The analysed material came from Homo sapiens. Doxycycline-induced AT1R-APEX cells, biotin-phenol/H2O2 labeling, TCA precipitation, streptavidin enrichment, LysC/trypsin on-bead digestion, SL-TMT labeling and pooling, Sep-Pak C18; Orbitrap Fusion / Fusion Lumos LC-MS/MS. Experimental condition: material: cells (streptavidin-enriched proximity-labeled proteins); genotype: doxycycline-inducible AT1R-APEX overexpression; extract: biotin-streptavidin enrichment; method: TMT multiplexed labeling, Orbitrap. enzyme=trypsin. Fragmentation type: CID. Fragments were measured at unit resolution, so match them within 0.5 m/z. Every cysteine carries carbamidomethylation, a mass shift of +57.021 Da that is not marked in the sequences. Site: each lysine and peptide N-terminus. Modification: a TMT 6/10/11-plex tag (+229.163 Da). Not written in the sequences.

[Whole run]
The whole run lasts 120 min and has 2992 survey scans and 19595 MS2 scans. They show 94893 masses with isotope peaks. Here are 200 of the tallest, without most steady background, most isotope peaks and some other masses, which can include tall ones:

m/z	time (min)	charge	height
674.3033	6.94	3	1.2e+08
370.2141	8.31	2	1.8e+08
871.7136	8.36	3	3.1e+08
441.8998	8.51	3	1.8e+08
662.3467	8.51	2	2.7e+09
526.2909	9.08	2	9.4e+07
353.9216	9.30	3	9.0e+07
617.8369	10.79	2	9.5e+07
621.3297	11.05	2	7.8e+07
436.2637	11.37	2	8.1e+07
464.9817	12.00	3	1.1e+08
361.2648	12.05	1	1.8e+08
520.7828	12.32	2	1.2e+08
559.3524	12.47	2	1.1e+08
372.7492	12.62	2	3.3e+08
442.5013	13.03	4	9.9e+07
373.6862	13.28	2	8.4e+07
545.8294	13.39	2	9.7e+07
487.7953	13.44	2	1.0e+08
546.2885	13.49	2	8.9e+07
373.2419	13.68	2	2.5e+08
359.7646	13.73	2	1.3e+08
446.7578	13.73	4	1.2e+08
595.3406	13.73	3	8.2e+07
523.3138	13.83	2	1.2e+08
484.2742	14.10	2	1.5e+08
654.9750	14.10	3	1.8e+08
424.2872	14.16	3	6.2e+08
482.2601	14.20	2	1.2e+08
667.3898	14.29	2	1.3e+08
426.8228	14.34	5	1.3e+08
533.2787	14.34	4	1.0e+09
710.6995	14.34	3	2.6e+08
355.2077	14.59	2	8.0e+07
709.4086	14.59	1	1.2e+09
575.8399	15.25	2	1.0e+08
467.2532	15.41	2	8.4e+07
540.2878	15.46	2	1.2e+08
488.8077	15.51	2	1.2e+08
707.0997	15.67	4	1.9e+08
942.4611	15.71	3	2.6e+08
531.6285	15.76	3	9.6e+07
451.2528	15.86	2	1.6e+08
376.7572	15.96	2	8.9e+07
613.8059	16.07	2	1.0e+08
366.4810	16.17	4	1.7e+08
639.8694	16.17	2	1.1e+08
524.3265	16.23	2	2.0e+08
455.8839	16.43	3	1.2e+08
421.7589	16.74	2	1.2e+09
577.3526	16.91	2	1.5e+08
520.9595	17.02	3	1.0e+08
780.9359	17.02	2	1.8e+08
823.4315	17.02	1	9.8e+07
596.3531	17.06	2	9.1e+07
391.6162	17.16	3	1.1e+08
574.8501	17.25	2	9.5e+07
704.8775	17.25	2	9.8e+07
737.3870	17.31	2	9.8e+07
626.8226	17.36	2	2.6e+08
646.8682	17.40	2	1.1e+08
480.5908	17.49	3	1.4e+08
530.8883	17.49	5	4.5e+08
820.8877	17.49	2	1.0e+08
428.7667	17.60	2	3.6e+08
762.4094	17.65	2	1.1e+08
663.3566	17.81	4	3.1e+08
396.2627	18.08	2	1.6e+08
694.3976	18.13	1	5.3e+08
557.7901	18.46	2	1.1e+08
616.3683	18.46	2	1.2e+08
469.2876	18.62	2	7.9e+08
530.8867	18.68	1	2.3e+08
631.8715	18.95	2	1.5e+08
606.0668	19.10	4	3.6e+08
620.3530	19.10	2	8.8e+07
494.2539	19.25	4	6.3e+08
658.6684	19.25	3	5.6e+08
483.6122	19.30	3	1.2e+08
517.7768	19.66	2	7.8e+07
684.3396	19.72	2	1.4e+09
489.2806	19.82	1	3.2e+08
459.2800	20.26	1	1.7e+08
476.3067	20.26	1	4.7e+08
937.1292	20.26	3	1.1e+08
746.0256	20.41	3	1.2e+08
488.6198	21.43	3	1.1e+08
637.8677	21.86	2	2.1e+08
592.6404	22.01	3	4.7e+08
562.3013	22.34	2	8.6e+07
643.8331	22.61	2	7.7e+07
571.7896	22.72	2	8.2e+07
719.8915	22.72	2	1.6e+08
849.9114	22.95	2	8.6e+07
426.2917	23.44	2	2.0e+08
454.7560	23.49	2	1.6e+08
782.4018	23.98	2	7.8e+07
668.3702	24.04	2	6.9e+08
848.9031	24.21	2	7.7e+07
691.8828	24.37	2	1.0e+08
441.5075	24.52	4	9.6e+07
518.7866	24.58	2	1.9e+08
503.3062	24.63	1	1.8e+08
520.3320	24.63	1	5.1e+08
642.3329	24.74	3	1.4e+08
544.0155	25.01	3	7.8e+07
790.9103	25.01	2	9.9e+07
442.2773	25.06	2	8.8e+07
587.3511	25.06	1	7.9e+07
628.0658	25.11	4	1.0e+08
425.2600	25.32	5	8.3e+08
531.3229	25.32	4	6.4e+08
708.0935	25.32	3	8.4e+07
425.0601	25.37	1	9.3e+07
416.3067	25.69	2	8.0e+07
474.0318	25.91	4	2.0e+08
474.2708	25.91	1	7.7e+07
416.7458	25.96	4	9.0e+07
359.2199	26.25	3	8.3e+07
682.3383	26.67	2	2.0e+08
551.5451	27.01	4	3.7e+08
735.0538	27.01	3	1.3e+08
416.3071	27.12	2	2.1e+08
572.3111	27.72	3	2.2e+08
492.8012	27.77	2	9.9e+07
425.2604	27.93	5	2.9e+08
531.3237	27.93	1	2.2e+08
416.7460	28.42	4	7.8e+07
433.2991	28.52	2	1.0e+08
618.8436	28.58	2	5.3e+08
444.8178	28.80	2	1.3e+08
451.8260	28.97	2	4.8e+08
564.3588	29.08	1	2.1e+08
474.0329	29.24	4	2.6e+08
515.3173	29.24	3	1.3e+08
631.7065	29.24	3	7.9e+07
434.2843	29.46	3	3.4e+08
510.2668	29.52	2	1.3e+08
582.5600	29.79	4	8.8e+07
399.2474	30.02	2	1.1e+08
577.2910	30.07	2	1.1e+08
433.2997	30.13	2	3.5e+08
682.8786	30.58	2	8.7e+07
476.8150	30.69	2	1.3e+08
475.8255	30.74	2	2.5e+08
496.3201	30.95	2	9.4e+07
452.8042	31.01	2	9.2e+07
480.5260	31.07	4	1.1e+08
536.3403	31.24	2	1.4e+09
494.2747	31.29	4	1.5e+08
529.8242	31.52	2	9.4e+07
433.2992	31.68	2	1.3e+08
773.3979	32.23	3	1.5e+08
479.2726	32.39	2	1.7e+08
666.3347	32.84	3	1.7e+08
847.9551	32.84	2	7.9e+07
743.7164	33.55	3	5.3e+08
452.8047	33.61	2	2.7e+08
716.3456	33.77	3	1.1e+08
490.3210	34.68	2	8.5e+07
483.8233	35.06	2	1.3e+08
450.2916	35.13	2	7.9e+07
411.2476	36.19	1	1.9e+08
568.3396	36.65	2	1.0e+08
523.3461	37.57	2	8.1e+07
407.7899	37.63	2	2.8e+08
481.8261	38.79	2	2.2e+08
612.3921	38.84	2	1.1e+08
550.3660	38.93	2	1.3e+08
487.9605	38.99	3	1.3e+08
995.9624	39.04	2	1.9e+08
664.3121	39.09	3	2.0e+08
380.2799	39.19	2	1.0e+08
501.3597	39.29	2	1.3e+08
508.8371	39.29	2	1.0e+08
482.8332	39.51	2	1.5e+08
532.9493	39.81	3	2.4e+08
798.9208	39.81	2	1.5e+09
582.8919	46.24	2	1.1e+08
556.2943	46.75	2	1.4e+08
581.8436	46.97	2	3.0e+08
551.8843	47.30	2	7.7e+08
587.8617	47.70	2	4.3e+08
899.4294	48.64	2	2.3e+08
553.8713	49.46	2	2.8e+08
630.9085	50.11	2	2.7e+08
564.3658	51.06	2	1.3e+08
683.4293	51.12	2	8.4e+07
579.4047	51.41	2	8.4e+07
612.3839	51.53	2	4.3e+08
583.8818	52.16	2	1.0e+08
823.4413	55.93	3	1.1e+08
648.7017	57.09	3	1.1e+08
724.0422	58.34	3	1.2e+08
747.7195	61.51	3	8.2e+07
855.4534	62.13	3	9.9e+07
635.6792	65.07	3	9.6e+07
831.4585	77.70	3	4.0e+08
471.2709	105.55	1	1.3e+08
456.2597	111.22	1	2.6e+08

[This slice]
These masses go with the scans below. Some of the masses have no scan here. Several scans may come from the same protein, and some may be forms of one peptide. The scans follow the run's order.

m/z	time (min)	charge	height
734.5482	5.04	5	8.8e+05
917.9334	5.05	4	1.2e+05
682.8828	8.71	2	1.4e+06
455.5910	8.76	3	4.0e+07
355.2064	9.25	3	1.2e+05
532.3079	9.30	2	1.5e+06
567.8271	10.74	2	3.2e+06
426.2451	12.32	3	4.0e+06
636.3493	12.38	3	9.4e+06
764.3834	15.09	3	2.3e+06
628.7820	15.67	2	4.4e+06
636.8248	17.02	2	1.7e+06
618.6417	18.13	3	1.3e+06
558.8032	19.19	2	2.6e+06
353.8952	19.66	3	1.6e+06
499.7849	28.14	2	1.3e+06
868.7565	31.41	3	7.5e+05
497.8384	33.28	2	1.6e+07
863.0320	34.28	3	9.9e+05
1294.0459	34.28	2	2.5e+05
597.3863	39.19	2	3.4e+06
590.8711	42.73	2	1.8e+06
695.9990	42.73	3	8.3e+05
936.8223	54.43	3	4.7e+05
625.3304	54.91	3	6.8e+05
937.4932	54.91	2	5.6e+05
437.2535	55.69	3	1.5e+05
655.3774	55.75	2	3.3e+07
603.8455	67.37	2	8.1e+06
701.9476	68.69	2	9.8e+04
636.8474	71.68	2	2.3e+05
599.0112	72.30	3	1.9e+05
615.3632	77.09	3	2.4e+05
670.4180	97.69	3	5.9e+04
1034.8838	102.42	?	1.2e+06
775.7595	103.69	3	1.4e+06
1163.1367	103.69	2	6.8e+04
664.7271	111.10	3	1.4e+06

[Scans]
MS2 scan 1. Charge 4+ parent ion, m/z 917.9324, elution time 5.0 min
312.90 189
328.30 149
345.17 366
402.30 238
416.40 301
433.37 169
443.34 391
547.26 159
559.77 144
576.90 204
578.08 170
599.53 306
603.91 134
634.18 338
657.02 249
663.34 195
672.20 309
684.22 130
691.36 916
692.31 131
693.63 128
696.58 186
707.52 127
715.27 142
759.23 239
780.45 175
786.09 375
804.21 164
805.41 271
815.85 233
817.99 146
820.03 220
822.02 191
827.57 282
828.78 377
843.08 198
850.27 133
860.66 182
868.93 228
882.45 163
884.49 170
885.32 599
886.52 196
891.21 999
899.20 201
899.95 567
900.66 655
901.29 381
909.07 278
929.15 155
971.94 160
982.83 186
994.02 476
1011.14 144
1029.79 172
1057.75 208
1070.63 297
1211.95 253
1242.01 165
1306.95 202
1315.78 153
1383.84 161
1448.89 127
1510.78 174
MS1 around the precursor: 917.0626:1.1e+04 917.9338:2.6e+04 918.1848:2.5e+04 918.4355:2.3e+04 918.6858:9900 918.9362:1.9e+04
Best match: DGQGTAGGHGSGGGQRPGGGHGSGGGQGPGDGHGSGGGK
Probability correct: 99%
Could also be: none close
Protein: Insulin receptor substrate 4 (IRS4, O14654)
What each peak is:
345.17	b1
402.30	b2
433.37	y2
443.34	y8++
547.26	y4
634.18	y5
663.34	b14++
691.36	y6
692.31	y6 isotope
759.23	b6
805.41	b16++
820.03	y27+++ or b27+++
828.78	y7
882.45	b18++
885.32	y8
886.52	y8 isotope
1057.75	y10
1306.95	b29++
1383.84	b31-H2O++
1510.78	y16

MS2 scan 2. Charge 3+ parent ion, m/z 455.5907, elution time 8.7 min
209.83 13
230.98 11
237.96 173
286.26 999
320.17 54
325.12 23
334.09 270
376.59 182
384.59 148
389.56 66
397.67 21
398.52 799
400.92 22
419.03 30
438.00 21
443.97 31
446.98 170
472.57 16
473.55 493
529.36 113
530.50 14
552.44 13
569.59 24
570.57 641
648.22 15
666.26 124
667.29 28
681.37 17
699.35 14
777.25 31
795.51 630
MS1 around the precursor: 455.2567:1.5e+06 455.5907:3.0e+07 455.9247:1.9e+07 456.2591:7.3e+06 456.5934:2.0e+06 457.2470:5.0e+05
Best match: PSDHEPPK
Probability correct: 99%
Could also be: none close
Protein: Insulin receptor substrate 4 (IRS4, O14654)
What each peak is:
334.09	b4++
376.59	y1
389.56	b5-H2O++
398.52	b5++
419.03	y5++
438.00	b6-H2O++
446.98	b6++
473.55	y2
529.36	b3
530.50	b3 isotope
570.57	y3
666.26	b4
667.29	b4 isotope
795.51	b5

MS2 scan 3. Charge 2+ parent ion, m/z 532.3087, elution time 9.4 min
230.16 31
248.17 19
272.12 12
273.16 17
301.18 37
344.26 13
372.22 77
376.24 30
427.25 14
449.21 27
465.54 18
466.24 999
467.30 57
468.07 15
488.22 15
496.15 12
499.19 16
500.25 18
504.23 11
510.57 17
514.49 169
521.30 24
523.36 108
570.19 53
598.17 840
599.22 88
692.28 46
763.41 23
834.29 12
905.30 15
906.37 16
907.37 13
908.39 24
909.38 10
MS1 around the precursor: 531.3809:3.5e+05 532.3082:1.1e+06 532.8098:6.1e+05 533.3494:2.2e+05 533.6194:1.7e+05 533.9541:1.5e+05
Best match: AAPEPPPR
Probability correct: 95%
Could also be: none close
Protein: Insulin receptor substrate 4 (IRS4, O14654) (or a close relative)
What each peak is:
272.12	y2
301.18	b1
372.22	b2
449.21	y4-NH3
466.24	y4
467.30	y4 isotope
523.36	p-H2O++
598.17	b4
599.22	b4 isotope
692.28	y6
763.41	y7

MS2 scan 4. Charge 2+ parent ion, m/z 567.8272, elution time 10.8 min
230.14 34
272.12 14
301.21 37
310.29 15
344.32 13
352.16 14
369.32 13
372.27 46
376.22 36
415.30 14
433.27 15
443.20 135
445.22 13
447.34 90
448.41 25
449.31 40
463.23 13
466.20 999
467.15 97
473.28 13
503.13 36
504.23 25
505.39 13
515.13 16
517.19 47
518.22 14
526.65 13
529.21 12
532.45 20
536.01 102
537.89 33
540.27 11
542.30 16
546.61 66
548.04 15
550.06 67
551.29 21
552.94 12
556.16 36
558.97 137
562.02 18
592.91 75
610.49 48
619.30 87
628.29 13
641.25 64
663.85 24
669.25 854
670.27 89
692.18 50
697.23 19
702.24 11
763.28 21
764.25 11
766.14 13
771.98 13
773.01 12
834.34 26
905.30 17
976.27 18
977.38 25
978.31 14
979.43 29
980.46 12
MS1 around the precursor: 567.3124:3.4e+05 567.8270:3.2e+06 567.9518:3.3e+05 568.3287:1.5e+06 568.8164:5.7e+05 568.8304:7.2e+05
Relative to scan 3, the neutral mass is about 71.04 Da heavier. The peaks in common include that scan's b1, b2, y4, y6 and y7. Moved by the same mass: that scan's b4 to 669.25 (b5 here).
Best match: AAAPEPPPR
Probability correct: 99%
Could also be: none close
Protein: Insulin receptor substrate 4 (IRS4, O14654)
What each peak is:
301.21	b1
372.27	b2
443.20	b3
449.31	y4-NH3
466.20	y4
467.15	y4 isotope
558.97	p-H2O++
641.25	a5
669.25	b5
670.27	b5 isotope
692.18	y6
763.28	y7
764.25	y7 isotope
834.34	y8

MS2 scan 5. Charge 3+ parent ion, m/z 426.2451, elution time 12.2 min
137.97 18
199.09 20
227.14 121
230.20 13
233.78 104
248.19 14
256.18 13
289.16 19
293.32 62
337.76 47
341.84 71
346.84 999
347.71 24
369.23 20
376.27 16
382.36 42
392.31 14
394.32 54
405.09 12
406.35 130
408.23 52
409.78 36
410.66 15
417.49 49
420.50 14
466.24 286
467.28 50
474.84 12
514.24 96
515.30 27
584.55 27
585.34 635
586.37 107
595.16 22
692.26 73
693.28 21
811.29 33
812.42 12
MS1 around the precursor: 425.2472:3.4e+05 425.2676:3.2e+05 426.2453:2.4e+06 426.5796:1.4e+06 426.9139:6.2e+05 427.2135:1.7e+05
Against scan 4, this peptide measures about 142.07 Da heavier. The peaks in common include that scan's y4 and y6. Moved by the same mass: scan 4's b2 to 514.24 (b4 here), b3 to 585.34 (b5 here), b5 to 811.29 (b7 here).
Best match: AAAAAPEPPPR
Probability correct: 99%
Could also be: none close
Protein: Insulin receptor substrate 4 (IRS4, O14654)
What each peak is:
233.78	y4++
293.32	b5++
337.76	y6-H2O++
341.84	b6++
346.84	y6++
382.36	y7++
406.35	b7++
466.24	y4
467.28	y4 isotope
514.24	b4
515.30	b4 isotope
585.34	b5
586.37	b5 isotope
595.16	y5
692.26	y6
693.28	y6 isotope
811.29	b7
812.42	b7 isotope

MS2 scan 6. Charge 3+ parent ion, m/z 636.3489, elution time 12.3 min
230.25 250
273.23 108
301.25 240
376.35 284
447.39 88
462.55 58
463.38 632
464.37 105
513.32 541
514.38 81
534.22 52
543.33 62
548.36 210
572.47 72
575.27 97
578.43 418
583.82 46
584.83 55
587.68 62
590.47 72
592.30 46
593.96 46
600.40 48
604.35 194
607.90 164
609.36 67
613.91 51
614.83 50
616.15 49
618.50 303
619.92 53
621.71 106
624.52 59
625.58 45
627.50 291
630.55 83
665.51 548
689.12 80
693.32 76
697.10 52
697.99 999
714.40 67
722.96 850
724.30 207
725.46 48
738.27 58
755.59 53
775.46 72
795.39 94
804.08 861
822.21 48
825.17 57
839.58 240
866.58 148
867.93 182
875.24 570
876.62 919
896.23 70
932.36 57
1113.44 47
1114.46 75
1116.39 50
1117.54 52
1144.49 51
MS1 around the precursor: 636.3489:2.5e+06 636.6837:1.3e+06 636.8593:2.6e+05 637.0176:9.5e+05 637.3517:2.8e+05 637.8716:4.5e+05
Best match: APDTNKEDDSK
Probability correct: 99%
Could also be: none close
Protein: Insulin receptor substrate 4 (IRS4, O14654)
What each peak is:
273.23	a1
301.25	b1
376.35	y1
463.38	y2
464.37	y2 isotope
513.32	b3
514.38	b3 isotope
543.33	b6++
578.43	y3
590.47	y6++
607.90	b7++
630.55	p-H2O+++
665.51	b8++
693.32	y4
697.99	y8++
722.96	b9++
755.59	y9++
804.08	y10++

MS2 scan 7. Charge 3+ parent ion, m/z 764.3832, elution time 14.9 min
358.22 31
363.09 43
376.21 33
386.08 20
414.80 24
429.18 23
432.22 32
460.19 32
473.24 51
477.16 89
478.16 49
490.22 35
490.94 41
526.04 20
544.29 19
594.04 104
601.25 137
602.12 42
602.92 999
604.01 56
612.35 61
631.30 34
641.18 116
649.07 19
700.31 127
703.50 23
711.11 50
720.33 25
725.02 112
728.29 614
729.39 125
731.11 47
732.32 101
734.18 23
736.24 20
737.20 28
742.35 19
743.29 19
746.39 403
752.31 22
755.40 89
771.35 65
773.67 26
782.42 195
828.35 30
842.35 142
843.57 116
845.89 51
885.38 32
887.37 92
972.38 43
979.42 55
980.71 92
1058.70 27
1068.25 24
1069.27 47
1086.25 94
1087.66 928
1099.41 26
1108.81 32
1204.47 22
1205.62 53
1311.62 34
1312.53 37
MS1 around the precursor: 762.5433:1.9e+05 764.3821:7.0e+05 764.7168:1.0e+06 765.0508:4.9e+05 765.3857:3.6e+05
Best match: GAQDVAGGSN[+0.9840]PGAHNPSANLAR
Probability correct: 60%
Could also be: GAQDVAGGSNPGAHN[+0.9840]PSANLAR (prob. 35%)
The peaks do not settle the modification site.
Protein: Insulin receptor substrate 4 (IRS4, O14654)
What each peak is, assuming the first:
358.22	b2
473.24	y4
490.22	y9++
544.29	y5
594.04	y12-H2O++
601.25	b4
602.12	b4 isotope
602.92	y12++
631.30	y6
700.31	b5
728.29	y7
729.39	y7 isotope
732.32	y15++
771.35	b6
782.42	b15++
828.35	b7
842.35	y8
845.89	y18++
885.38	b8
972.38	b9
979.42	y9
1087.66	b10
1204.47	y12
1312.53	b13

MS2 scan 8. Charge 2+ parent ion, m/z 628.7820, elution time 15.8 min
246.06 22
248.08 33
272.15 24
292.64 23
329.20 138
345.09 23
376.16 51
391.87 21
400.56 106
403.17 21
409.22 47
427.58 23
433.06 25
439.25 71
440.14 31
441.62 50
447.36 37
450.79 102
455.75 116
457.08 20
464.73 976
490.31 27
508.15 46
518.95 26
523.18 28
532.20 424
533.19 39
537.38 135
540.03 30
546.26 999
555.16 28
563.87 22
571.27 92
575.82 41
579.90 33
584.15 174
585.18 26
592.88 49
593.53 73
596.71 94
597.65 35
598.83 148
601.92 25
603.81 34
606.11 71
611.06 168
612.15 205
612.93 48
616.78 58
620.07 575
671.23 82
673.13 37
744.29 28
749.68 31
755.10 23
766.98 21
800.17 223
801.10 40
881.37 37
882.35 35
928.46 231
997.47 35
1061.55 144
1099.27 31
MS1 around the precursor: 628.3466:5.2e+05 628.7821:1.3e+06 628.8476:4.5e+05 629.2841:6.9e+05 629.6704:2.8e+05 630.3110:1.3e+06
Best match: CGHSEQYF
Probability correct: 98%
Could also be: none close
Protein: Insulin receptor substrate 4 (IRS4, O14654)
What each peak is:
329.20	y2
400.56	b5++
457.08	y3
464.73	b6++
546.26	b7++
584.15	b3
585.18	b3 isotope
620.07	p-H2O++
671.23	b4
673.13	y5
800.17	b5
801.10	b5 isotope
928.46	b6

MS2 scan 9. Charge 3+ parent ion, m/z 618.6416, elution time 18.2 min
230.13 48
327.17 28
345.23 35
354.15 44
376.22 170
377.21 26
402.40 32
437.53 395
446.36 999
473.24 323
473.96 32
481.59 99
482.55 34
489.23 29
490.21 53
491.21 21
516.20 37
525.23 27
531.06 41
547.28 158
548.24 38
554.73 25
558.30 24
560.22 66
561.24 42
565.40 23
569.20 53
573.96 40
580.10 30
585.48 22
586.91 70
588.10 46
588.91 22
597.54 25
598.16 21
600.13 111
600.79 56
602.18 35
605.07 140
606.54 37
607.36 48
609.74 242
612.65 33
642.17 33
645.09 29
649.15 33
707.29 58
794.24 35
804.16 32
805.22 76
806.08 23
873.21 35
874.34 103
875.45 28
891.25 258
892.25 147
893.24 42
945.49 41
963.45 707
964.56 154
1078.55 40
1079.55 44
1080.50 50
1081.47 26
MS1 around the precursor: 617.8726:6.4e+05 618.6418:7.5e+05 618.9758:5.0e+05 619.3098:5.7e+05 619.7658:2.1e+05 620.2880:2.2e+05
Best match: PDEAYSAPSCGNK
Probability correct: 99%
Could also be: none close
Protein: Disintegrin and metalloproteinase domain-containing protein 9 (ADAM9, Q13443)
What each peak is:
327.17	b1
376.22	y1
377.21	y1 isotope
437.53	b6-H2O++ or y6-H2O++
446.36	y6++
481.59	y7++
490.21	y2
491.21	y2 isotope
525.23	y8++
547.28	y3
548.24	y3 isotope
707.29	y4
794.24	y5
805.22	b5
806.08	b5 isotope
874.34	b6-H2O or y6-NH3
891.25	y6
963.45	b7
964.56	b7 isotope

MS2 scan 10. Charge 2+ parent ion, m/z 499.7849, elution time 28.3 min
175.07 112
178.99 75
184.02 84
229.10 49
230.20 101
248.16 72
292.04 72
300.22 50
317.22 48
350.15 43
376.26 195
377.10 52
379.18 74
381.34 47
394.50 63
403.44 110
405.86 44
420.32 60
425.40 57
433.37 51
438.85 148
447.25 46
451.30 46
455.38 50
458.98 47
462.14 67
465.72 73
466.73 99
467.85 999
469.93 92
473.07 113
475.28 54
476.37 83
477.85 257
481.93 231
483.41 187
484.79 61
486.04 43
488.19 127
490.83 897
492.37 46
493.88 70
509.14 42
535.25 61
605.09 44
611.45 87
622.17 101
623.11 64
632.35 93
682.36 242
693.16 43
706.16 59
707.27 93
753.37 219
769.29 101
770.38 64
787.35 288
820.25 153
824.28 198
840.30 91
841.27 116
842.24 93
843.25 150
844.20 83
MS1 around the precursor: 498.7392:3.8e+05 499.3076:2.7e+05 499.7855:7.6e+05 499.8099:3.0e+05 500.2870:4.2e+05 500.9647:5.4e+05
Best match: SFFAAAR
Probability correct: 98%
Could also be: none close
Protein: Insulin receptor substrate 4 (IRS4, O14654) (or a close relative)
What each peak is:
175.07	y1
229.10	y2-NH3
300.22	y3-NH3
490.83	p-H2O++
535.25	y5
611.45	b3
682.36	y6 or b4
753.37	b5
824.28	b6

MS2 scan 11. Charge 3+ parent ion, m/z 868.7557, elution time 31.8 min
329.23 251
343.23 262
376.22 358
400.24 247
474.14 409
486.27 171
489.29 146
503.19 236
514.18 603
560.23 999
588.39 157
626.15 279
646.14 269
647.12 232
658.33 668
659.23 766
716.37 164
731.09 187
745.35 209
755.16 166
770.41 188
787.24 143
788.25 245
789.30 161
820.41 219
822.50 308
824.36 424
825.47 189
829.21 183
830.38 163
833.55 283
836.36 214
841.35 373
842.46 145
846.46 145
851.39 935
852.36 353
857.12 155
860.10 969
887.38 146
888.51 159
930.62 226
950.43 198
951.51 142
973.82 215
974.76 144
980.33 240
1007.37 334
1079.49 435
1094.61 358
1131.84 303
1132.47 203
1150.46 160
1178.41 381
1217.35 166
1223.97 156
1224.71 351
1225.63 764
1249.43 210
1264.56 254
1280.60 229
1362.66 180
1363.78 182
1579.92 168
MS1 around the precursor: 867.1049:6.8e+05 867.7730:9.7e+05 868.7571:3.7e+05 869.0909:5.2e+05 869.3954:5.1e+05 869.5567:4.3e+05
Best match: LSSEVSGSGSGNFGEEGNPQGK, carrying a sodium ion in place of a proton (+21.982 Da) at an undetermined site
Probability correct: 40%
Could also be: something else (prob. 60%)
Protein: Insulin receptor substrate 4 (IRS4, O14654), if the peptide is right
What each peak is:
343.23	b1
376.22	y1
489.29	a3
646.14	b4 or b12++
658.33	y4
745.35	b5
824.36	b15++
829.21	y6
887.38	y16++
888.51	b16++
930.62	y17++
973.82	b18++
980.33	y18++
1131.84	y21++

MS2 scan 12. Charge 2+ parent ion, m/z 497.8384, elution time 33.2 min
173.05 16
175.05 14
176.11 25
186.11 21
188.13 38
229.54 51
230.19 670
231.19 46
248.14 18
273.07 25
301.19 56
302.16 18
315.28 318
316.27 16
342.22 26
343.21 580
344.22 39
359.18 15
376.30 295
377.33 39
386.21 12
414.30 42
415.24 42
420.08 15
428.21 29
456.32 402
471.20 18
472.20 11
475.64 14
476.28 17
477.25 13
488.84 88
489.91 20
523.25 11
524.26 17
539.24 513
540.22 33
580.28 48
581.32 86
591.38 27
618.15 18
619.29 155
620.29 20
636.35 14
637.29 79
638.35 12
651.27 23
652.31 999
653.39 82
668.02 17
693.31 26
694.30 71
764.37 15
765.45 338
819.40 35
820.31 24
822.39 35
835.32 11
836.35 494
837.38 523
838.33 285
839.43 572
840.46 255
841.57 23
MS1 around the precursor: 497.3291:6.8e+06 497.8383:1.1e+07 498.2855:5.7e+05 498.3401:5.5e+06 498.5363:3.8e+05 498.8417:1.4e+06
Best match: no reliable match

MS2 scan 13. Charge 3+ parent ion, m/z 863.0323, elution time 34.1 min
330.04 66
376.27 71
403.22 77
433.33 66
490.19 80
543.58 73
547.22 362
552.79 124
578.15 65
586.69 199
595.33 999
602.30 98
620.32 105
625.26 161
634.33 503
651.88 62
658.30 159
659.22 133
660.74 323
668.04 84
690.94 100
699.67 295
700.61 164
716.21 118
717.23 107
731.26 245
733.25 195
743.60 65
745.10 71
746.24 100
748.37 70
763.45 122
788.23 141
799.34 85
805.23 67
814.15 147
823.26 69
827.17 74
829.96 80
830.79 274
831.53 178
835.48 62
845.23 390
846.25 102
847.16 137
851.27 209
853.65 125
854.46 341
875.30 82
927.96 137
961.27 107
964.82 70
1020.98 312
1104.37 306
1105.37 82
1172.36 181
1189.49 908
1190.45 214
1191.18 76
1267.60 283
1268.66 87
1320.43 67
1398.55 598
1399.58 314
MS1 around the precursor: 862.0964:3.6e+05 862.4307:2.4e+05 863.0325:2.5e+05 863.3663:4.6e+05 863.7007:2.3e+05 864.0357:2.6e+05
Best match: EDQEGSGGDYMPMNNWGSGNGR
Probability correct: 99%
Could also be: none close
Protein: Insulin receptor substrate 4 (IRS4, O14654)
What each peak is:
403.22	y4
490.19	y5
547.22	y6
595.33	y11++
602.30	b3
634.33	b10++
651.88	y12-H2O++
660.74	y12++
690.94	b11-H2O++
699.67	b11++
716.21	y7-NH3
731.26	b4
733.25	y7
748.37	b12++
788.23	b5
814.15	b13++
875.30	b6
927.96	b15++
961.27	y9
1020.98	b16++
1104.37	b9
1105.37	b9 isotope
1189.49	y11
1190.45	y11 isotope
1267.60	b10
1268.66	b10 isotope
1320.43	y12
1398.55	b11
1399.58	b11 isotope

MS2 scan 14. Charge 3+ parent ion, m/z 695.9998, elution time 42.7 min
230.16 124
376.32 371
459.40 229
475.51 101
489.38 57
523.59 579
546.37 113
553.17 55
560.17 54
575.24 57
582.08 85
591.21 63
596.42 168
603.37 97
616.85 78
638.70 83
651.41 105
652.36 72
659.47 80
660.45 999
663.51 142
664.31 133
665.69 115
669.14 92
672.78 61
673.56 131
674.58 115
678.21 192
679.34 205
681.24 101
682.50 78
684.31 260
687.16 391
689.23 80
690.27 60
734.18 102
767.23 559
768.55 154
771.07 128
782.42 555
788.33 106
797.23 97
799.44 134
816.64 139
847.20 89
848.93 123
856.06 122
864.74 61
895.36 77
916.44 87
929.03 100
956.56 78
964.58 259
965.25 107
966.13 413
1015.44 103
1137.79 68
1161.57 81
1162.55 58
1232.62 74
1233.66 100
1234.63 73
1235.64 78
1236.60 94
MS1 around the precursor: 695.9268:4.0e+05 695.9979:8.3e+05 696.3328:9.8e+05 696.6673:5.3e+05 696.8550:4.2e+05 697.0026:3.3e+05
Best match: unknown

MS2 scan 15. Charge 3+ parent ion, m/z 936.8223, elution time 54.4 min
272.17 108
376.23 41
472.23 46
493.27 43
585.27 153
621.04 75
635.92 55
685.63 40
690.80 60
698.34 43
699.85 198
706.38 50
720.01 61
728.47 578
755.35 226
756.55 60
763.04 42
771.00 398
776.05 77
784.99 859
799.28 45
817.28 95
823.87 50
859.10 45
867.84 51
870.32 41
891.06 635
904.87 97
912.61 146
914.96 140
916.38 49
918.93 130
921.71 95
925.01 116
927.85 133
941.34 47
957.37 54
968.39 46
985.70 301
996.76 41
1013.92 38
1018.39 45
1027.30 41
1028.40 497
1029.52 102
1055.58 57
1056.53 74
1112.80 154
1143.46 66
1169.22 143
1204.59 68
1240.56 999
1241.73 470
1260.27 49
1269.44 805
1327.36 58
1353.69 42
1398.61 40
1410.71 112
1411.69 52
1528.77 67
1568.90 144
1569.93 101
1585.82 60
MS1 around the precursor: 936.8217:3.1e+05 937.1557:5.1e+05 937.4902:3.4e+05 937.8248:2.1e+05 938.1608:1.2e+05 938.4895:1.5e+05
Best match: RESNTPAPSTQGLPDSWGIIAEPR
Probability correct: 99%
Could also be: none close
Protein: Insulin receptor substrate 4 (IRS4, O14654)
What each peak is:
272.17	y2
472.23	y4
493.27	b7++
621.04	y11++
635.92	b10++
699.85	b11++
728.47	b12++
755.35	y7
776.05	b13-H2O++
784.99	b13++
817.28	b5
891.06	b15++
912.61	y17++
941.34	y8
968.39	b7-NH3
985.70	b7
996.76	y19++
1028.40	y9
1029.52	y9 isotope
1112.80	b19++
1143.46	y10
1169.22	b20++
1204.59	b21++
1240.56	y11
1241.73	y11 isotope
1260.27	b22-H2O++
1269.44	b22++
1353.69	y12
1398.61	b11
1410.71	y13
1411.69	y13 isotope
1568.90	b13
1569.93	b13 isotope

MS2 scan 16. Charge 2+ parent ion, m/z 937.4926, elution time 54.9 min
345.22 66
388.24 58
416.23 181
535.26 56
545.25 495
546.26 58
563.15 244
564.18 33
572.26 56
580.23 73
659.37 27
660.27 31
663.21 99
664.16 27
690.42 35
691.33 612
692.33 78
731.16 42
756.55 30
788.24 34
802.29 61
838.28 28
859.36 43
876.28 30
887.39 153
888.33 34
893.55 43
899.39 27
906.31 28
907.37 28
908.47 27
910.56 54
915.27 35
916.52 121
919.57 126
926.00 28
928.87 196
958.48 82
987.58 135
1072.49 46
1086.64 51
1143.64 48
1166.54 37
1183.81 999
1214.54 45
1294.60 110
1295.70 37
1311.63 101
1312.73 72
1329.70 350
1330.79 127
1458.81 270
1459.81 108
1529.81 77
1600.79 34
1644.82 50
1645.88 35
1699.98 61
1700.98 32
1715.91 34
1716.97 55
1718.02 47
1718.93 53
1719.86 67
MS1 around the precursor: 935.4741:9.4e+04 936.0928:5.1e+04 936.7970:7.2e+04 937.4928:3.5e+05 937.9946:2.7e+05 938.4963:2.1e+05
Best match: WFQPVANAADAEAVR
Probability correct: 99%
Could also be: none close
Protein: Insulin receptor substrate 4 (IRS4, O14654)
What each peak is:
345.22	y3
388.24	a1
416.23	b1
535.26	a2
545.25	y5
546.26	y5 isotope
563.15	b2
564.18	b2 isotope
660.27	y6
663.21	a3
691.33	b3
692.33	b3 isotope
788.24	b4
802.29	y8
859.36	a5
887.39	b5
888.33	b5 isotope
899.39	y9-NH3
916.52	y9
958.48	b6
987.58	y10
1072.49	b7
1086.64	y11
1143.64	b8
1166.54	y12-NH3
1183.81	y12
1214.54	b9
1294.60	y13-NH3
1295.70	y13-NH3 isotope
1311.63	y13
1329.70	b10
1330.79	b10 isotope
1458.81	y14
1459.81	y14 isotope
1529.81	b12
1600.79	b13
1699.98	b14
1700.98	b14 isotope

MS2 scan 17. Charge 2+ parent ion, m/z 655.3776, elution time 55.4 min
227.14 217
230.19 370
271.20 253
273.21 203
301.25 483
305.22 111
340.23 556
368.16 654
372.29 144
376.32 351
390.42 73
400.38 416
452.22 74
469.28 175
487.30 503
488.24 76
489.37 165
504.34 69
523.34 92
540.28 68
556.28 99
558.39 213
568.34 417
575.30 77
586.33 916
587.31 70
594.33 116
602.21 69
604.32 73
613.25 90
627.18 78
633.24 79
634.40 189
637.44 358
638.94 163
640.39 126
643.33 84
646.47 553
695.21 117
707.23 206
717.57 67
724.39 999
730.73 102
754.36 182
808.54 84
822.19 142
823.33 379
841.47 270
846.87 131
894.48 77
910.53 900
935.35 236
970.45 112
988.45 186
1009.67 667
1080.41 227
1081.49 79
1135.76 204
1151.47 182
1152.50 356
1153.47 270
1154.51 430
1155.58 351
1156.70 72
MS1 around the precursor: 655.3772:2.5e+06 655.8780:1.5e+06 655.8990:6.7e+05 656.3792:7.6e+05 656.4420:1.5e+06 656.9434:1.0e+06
Best match: AVSVPASFFR
Probability correct: 99%
Could also be: none close
Protein: Insulin receptor substrate 4 (IRS4, O14654)
What each peak is:
273.21	a1
301.25	b1
305.22	y2-NH3 or y5-H2O++
372.29	a2
400.38	b2
452.22	y3-NH3
469.28	y3 or b3-H2O
487.30	b3
488.24	b3 isotope
556.28	y4
558.39	a4
568.34	b4-H2O
586.33	b4
587.31	b4 isotope
646.47	p-H2O++
724.39	y6
754.36	b6
823.33	y7
841.47	b7
910.53	y8
988.45	b8
1009.67	y9
1135.76	b9

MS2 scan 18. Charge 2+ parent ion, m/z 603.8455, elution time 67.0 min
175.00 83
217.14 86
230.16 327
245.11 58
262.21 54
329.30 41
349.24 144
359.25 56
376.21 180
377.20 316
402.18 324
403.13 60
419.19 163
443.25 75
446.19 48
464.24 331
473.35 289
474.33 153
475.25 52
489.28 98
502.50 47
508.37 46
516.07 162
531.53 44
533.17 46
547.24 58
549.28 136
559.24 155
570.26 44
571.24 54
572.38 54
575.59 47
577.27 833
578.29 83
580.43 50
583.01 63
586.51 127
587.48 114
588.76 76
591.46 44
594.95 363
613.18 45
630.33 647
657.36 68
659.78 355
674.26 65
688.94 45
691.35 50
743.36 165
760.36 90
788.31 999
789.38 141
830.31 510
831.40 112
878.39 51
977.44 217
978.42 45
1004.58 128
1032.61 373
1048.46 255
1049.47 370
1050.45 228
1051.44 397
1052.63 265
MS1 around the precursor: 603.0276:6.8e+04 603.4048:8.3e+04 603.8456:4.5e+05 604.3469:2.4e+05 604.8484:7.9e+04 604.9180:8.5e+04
Best match: FSLPNPFR
Probability correct: 99%
Could also be: none close
Protein: Insulin receptor substrate 4 (IRS4, O14654)
What each peak is:
175.00	y1
349.24	a1
377.20	b1
402.18	y3-NH3
403.13	y3-NH3 isotope
419.19	y3
446.19	b2-H2O
464.24	b2
533.17	y4
549.28	a3
559.24	b3-H2O
577.27	b3
578.29	b3 isotope
594.95	p-H2O++
613.18	y5-NH3
630.33	y5
657.36	b4-NH3
674.26	b4
743.36	y6
788.31	b5
789.38	b5 isotope
830.31	y7
831.40	y7 isotope
1004.58	a7
1032.61	b7

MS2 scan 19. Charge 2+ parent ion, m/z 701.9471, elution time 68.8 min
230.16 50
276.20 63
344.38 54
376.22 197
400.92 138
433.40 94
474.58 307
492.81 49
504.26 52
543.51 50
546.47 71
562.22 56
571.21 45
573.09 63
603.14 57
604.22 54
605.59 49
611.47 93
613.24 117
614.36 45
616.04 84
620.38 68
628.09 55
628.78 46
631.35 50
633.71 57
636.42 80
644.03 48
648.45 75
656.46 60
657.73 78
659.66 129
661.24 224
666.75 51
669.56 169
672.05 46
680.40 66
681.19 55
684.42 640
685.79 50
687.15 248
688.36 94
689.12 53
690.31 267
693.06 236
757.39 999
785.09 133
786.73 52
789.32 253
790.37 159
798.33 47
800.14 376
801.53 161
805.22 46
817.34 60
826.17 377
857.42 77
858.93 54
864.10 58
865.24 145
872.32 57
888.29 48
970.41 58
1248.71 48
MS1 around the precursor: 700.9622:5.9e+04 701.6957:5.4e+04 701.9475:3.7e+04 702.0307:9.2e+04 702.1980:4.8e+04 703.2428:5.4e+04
Best match: LQCLLLGK
Probability correct: 90%
Could also be: none close
Protein: Volume-regulated anion channel subunit LRRC8B (LRRC8B, Q6P9F7)
What each peak is:
376.22	y1
433.40	y2
546.47	y3
613.24	b3-H2O
631.35	b3
659.66	y4
693.06	p-H2O++
857.42	b5

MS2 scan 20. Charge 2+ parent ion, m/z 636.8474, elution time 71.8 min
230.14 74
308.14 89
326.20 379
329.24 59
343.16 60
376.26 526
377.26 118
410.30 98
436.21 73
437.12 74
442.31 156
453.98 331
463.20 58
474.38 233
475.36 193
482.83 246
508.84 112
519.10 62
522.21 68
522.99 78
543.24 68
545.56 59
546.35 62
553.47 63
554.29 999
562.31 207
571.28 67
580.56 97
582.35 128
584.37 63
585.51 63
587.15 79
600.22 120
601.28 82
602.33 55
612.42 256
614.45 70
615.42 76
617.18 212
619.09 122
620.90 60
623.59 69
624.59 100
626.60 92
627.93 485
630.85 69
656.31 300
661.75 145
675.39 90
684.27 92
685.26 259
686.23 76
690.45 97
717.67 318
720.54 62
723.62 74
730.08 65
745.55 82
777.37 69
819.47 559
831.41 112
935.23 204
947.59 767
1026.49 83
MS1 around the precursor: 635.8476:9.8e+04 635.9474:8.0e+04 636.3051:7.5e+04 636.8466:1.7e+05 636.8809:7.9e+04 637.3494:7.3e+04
Best match: VITLYQCF
Probability correct: 99%
Could also be: none close
Protein: Insulin receptor substrate 4 (IRS4, O14654)
What each peak is:
308.14	y2-H2O
326.20	y2
329.24	b1
436.21	y3-H2O
437.12	y3-NH3
442.31	b2
453.98	y3
543.24	b3
600.22	y4-NH3
617.18	y4
627.93	p-H2O++
656.31	b4
819.47	b5
831.41	y6
947.59	b6

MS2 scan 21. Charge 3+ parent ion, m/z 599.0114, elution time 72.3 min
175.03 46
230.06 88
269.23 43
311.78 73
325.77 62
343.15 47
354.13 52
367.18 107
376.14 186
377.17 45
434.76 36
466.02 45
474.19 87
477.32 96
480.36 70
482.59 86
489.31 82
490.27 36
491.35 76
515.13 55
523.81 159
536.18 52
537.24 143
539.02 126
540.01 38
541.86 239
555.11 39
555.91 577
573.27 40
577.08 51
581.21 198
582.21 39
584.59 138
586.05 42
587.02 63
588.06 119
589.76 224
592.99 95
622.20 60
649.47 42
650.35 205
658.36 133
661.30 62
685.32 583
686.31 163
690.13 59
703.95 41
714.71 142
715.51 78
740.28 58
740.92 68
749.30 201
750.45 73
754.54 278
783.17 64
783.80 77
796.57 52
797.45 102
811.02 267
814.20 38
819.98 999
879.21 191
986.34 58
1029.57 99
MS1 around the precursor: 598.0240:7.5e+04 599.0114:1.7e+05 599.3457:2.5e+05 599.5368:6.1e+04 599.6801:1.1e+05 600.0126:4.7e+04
Best match: no peptide assigned

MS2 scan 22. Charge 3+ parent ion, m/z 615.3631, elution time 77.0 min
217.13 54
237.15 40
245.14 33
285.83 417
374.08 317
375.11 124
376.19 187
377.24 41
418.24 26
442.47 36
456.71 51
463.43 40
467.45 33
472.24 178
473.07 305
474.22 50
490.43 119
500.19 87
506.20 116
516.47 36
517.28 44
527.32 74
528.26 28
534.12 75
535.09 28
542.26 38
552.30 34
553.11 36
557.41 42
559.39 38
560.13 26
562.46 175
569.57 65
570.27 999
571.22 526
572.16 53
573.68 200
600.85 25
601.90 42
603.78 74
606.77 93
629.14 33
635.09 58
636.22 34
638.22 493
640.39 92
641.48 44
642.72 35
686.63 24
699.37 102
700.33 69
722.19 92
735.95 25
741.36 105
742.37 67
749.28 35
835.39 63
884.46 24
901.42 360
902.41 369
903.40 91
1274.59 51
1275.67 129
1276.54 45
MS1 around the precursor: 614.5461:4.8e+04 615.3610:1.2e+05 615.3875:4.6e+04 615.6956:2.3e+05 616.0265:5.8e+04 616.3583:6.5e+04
Best match: IAILTCPFEPPK
Probability correct: 99%
Could also be: none close
Protein: T-complex protein 1 subunit epsilon (CCT5, P48643)
What each peak is:
237.15	y2++
285.83	y3++
376.19	y1
377.24	y1 isotope
472.24	y6++
473.07	y2
474.22	y2 isotope
500.19	b7++
527.32	b3
528.26	b3 isotope
570.27	y3
573.68	b8++
638.22	b9++
640.39	b4
641.48	b4 isotope
699.37	y4
741.36	b5
901.42	b6
1274.59	b9

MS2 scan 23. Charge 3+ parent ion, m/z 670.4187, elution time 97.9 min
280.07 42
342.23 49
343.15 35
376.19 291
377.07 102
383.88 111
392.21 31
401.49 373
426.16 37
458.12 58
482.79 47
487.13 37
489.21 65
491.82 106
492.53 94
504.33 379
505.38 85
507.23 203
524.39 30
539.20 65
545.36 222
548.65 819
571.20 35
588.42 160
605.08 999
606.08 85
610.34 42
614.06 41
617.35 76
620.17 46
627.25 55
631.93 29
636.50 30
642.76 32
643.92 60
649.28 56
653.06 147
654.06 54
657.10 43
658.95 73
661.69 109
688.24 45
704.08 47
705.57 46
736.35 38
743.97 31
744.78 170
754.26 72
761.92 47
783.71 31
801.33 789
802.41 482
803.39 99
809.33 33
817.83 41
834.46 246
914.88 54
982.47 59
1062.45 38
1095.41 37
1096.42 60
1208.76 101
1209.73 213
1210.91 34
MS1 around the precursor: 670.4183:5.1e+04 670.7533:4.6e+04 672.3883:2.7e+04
Best match: IPQVVTDLLPSLQK
Probability correct: 99%
Could also be: none close
Protein: Volume-regulated anion channel subunit LRRC8B (LRRC8B, Q6P9F7)
What each peak is:
376.19	y1
377.07	y1 isotope
383.88	b5++
401.49	y5++
491.82	b7++
504.33	y2
505.38	y2 isotope
548.65	b8++
605.08	b9++
617.35	y3
801.33	y5
802.41	y5 isotope
834.46	y13++
982.47	b7
1208.76	b9

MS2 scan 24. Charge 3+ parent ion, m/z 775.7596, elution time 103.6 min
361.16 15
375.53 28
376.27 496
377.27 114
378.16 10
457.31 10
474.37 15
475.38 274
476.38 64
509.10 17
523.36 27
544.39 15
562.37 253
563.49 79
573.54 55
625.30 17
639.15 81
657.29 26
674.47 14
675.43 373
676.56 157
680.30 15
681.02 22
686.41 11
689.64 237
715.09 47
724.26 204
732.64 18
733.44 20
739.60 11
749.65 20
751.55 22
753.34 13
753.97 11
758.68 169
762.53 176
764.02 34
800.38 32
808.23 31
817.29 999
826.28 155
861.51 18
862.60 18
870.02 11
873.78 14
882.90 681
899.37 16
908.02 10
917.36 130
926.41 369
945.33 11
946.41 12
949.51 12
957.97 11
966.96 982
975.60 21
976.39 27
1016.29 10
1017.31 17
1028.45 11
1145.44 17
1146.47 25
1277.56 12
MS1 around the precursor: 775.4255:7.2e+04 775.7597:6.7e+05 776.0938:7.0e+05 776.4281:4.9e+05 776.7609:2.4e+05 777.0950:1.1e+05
Best match: MPTSWLAEMTSSVISVK
Probability correct: 99%
Could also be: none close
Protein: Coxsackievirus and adenovirus receptor (CXADR, P78310)
What each peak is:
376.27	y1
377.27	y1 isotope
475.38	y2
476.38	y2 isotope
562.37	y3
563.49	y3 isotope
573.54	b8++
639.15	b9++
675.43	y4
676.56	y4 isotope
689.64	b10++
724.26	b11-H2O++ or b11-NH3++
817.29	b13-H2O++
826.28	b13++
882.90	b14++
926.41	b15++
975.60	b16++

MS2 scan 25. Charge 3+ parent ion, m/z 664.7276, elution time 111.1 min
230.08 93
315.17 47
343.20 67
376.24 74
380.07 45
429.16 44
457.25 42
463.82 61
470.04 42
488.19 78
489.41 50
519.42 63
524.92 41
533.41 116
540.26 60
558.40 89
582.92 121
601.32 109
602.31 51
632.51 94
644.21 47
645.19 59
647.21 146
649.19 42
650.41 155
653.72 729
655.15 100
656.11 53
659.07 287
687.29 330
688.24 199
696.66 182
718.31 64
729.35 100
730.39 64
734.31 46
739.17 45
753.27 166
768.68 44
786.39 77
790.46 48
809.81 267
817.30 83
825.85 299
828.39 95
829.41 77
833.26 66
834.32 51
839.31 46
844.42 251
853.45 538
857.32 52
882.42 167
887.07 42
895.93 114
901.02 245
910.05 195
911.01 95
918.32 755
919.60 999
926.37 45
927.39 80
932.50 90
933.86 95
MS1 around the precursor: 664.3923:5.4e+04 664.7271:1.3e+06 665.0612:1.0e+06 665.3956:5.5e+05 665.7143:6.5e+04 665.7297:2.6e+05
Best match: not identified

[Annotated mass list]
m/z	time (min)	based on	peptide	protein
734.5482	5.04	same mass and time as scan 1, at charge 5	DGQGTAGGHGSGGGQRPGGGHGSGGGQGPGDGHGSGGGK	IRS4
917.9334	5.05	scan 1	DGQGTAGGHGSGGGQRPGGGHGSGGGQGPGDGHGSGGGK	IRS4
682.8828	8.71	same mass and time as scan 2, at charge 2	PSDHEPPK	IRS4
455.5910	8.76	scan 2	PSDHEPPK	IRS4
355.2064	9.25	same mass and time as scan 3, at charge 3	AAPEPPPR	IRS4 (or a close relative)
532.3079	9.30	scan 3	AAPEPPPR	IRS4 (or a close relative)
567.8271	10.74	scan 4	AAAPEPPPR	IRS4
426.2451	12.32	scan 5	AAAAAPEPPPR	IRS4
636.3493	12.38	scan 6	APDTNKEDDSK	IRS4
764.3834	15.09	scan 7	GAQDVAGGSN[+0.9840]PGAHNPSANLAR (site uncertain)	IRS4
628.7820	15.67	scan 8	CGHSEQYF	IRS4
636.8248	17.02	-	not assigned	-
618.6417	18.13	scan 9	PDEAYSAPSCGNK	ADAM9
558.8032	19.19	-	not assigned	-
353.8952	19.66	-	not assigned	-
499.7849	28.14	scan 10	SFFAAAR	IRS4 (or a close relative)
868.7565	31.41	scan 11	LSSEVSGSGSGNFGEEGNPQGK with a sodium ion in place of a proton (+21.982 Da) (unlocalised) (only a guess)	IRS4, if the peptide is right
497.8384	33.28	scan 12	not assigned	-
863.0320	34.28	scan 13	EDQEGSGGDYMPMNNWGSGNGR	IRS4
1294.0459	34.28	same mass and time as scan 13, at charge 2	EDQEGSGGDYMPMNNWGSGNGR	IRS4
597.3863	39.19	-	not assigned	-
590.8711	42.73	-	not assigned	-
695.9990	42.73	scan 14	not assigned	-
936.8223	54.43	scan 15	RESNTPAPSTQGLPDSWGIIAEPR	IRS4
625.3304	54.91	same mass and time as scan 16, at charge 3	WFQPVANAADAEAVR	IRS4
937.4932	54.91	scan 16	WFQPVANAADAEAVR	IRS4
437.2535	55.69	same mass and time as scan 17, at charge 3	AVSVPASFFR	IRS4
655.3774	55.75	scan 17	AVSVPASFFR	IRS4
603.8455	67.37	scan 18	FSLPNPFR	IRS4
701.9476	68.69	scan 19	LQCLLLGK	LRRC8B
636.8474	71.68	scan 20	VITLYQCF	IRS4
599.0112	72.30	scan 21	not assigned	-
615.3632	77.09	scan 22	IAILTCPFEPPK	CCT5
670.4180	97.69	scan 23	IPQVVTDLLPSLQK	LRRC8B
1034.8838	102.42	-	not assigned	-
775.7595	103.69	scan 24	MPTSWLAEMTSSVISVK	CXADR
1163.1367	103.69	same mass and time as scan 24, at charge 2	MPTSWLAEMTSSVISVK	CXADR
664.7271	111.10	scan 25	not assigned	-

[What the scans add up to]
- Scans 1, 2, 3, 4, 5, 6, 7, 8, 10, 13, 15, 16, 17, 18 and 20: 15 peptides of Insulin receptor substrate 4 (IRS4, O14654). These scans cover residues 147-154, 285-292, 425-434, 478-499, 548-586, 761-771, 809-816, 876-883, 929-952, 1091-1097, 1162-1198 and 1208-1218 of its 1257 residues. 2 of the peptides could also come from a close relative. Scan 11 may belong here too.
- Scans 19 and 23: 2 peptides of Volume-regulated anion channel subunit LRRC8B (LRRC8B, Q6P9F7). These scans cover residues 552-565 and 727-734 of its 803 residues.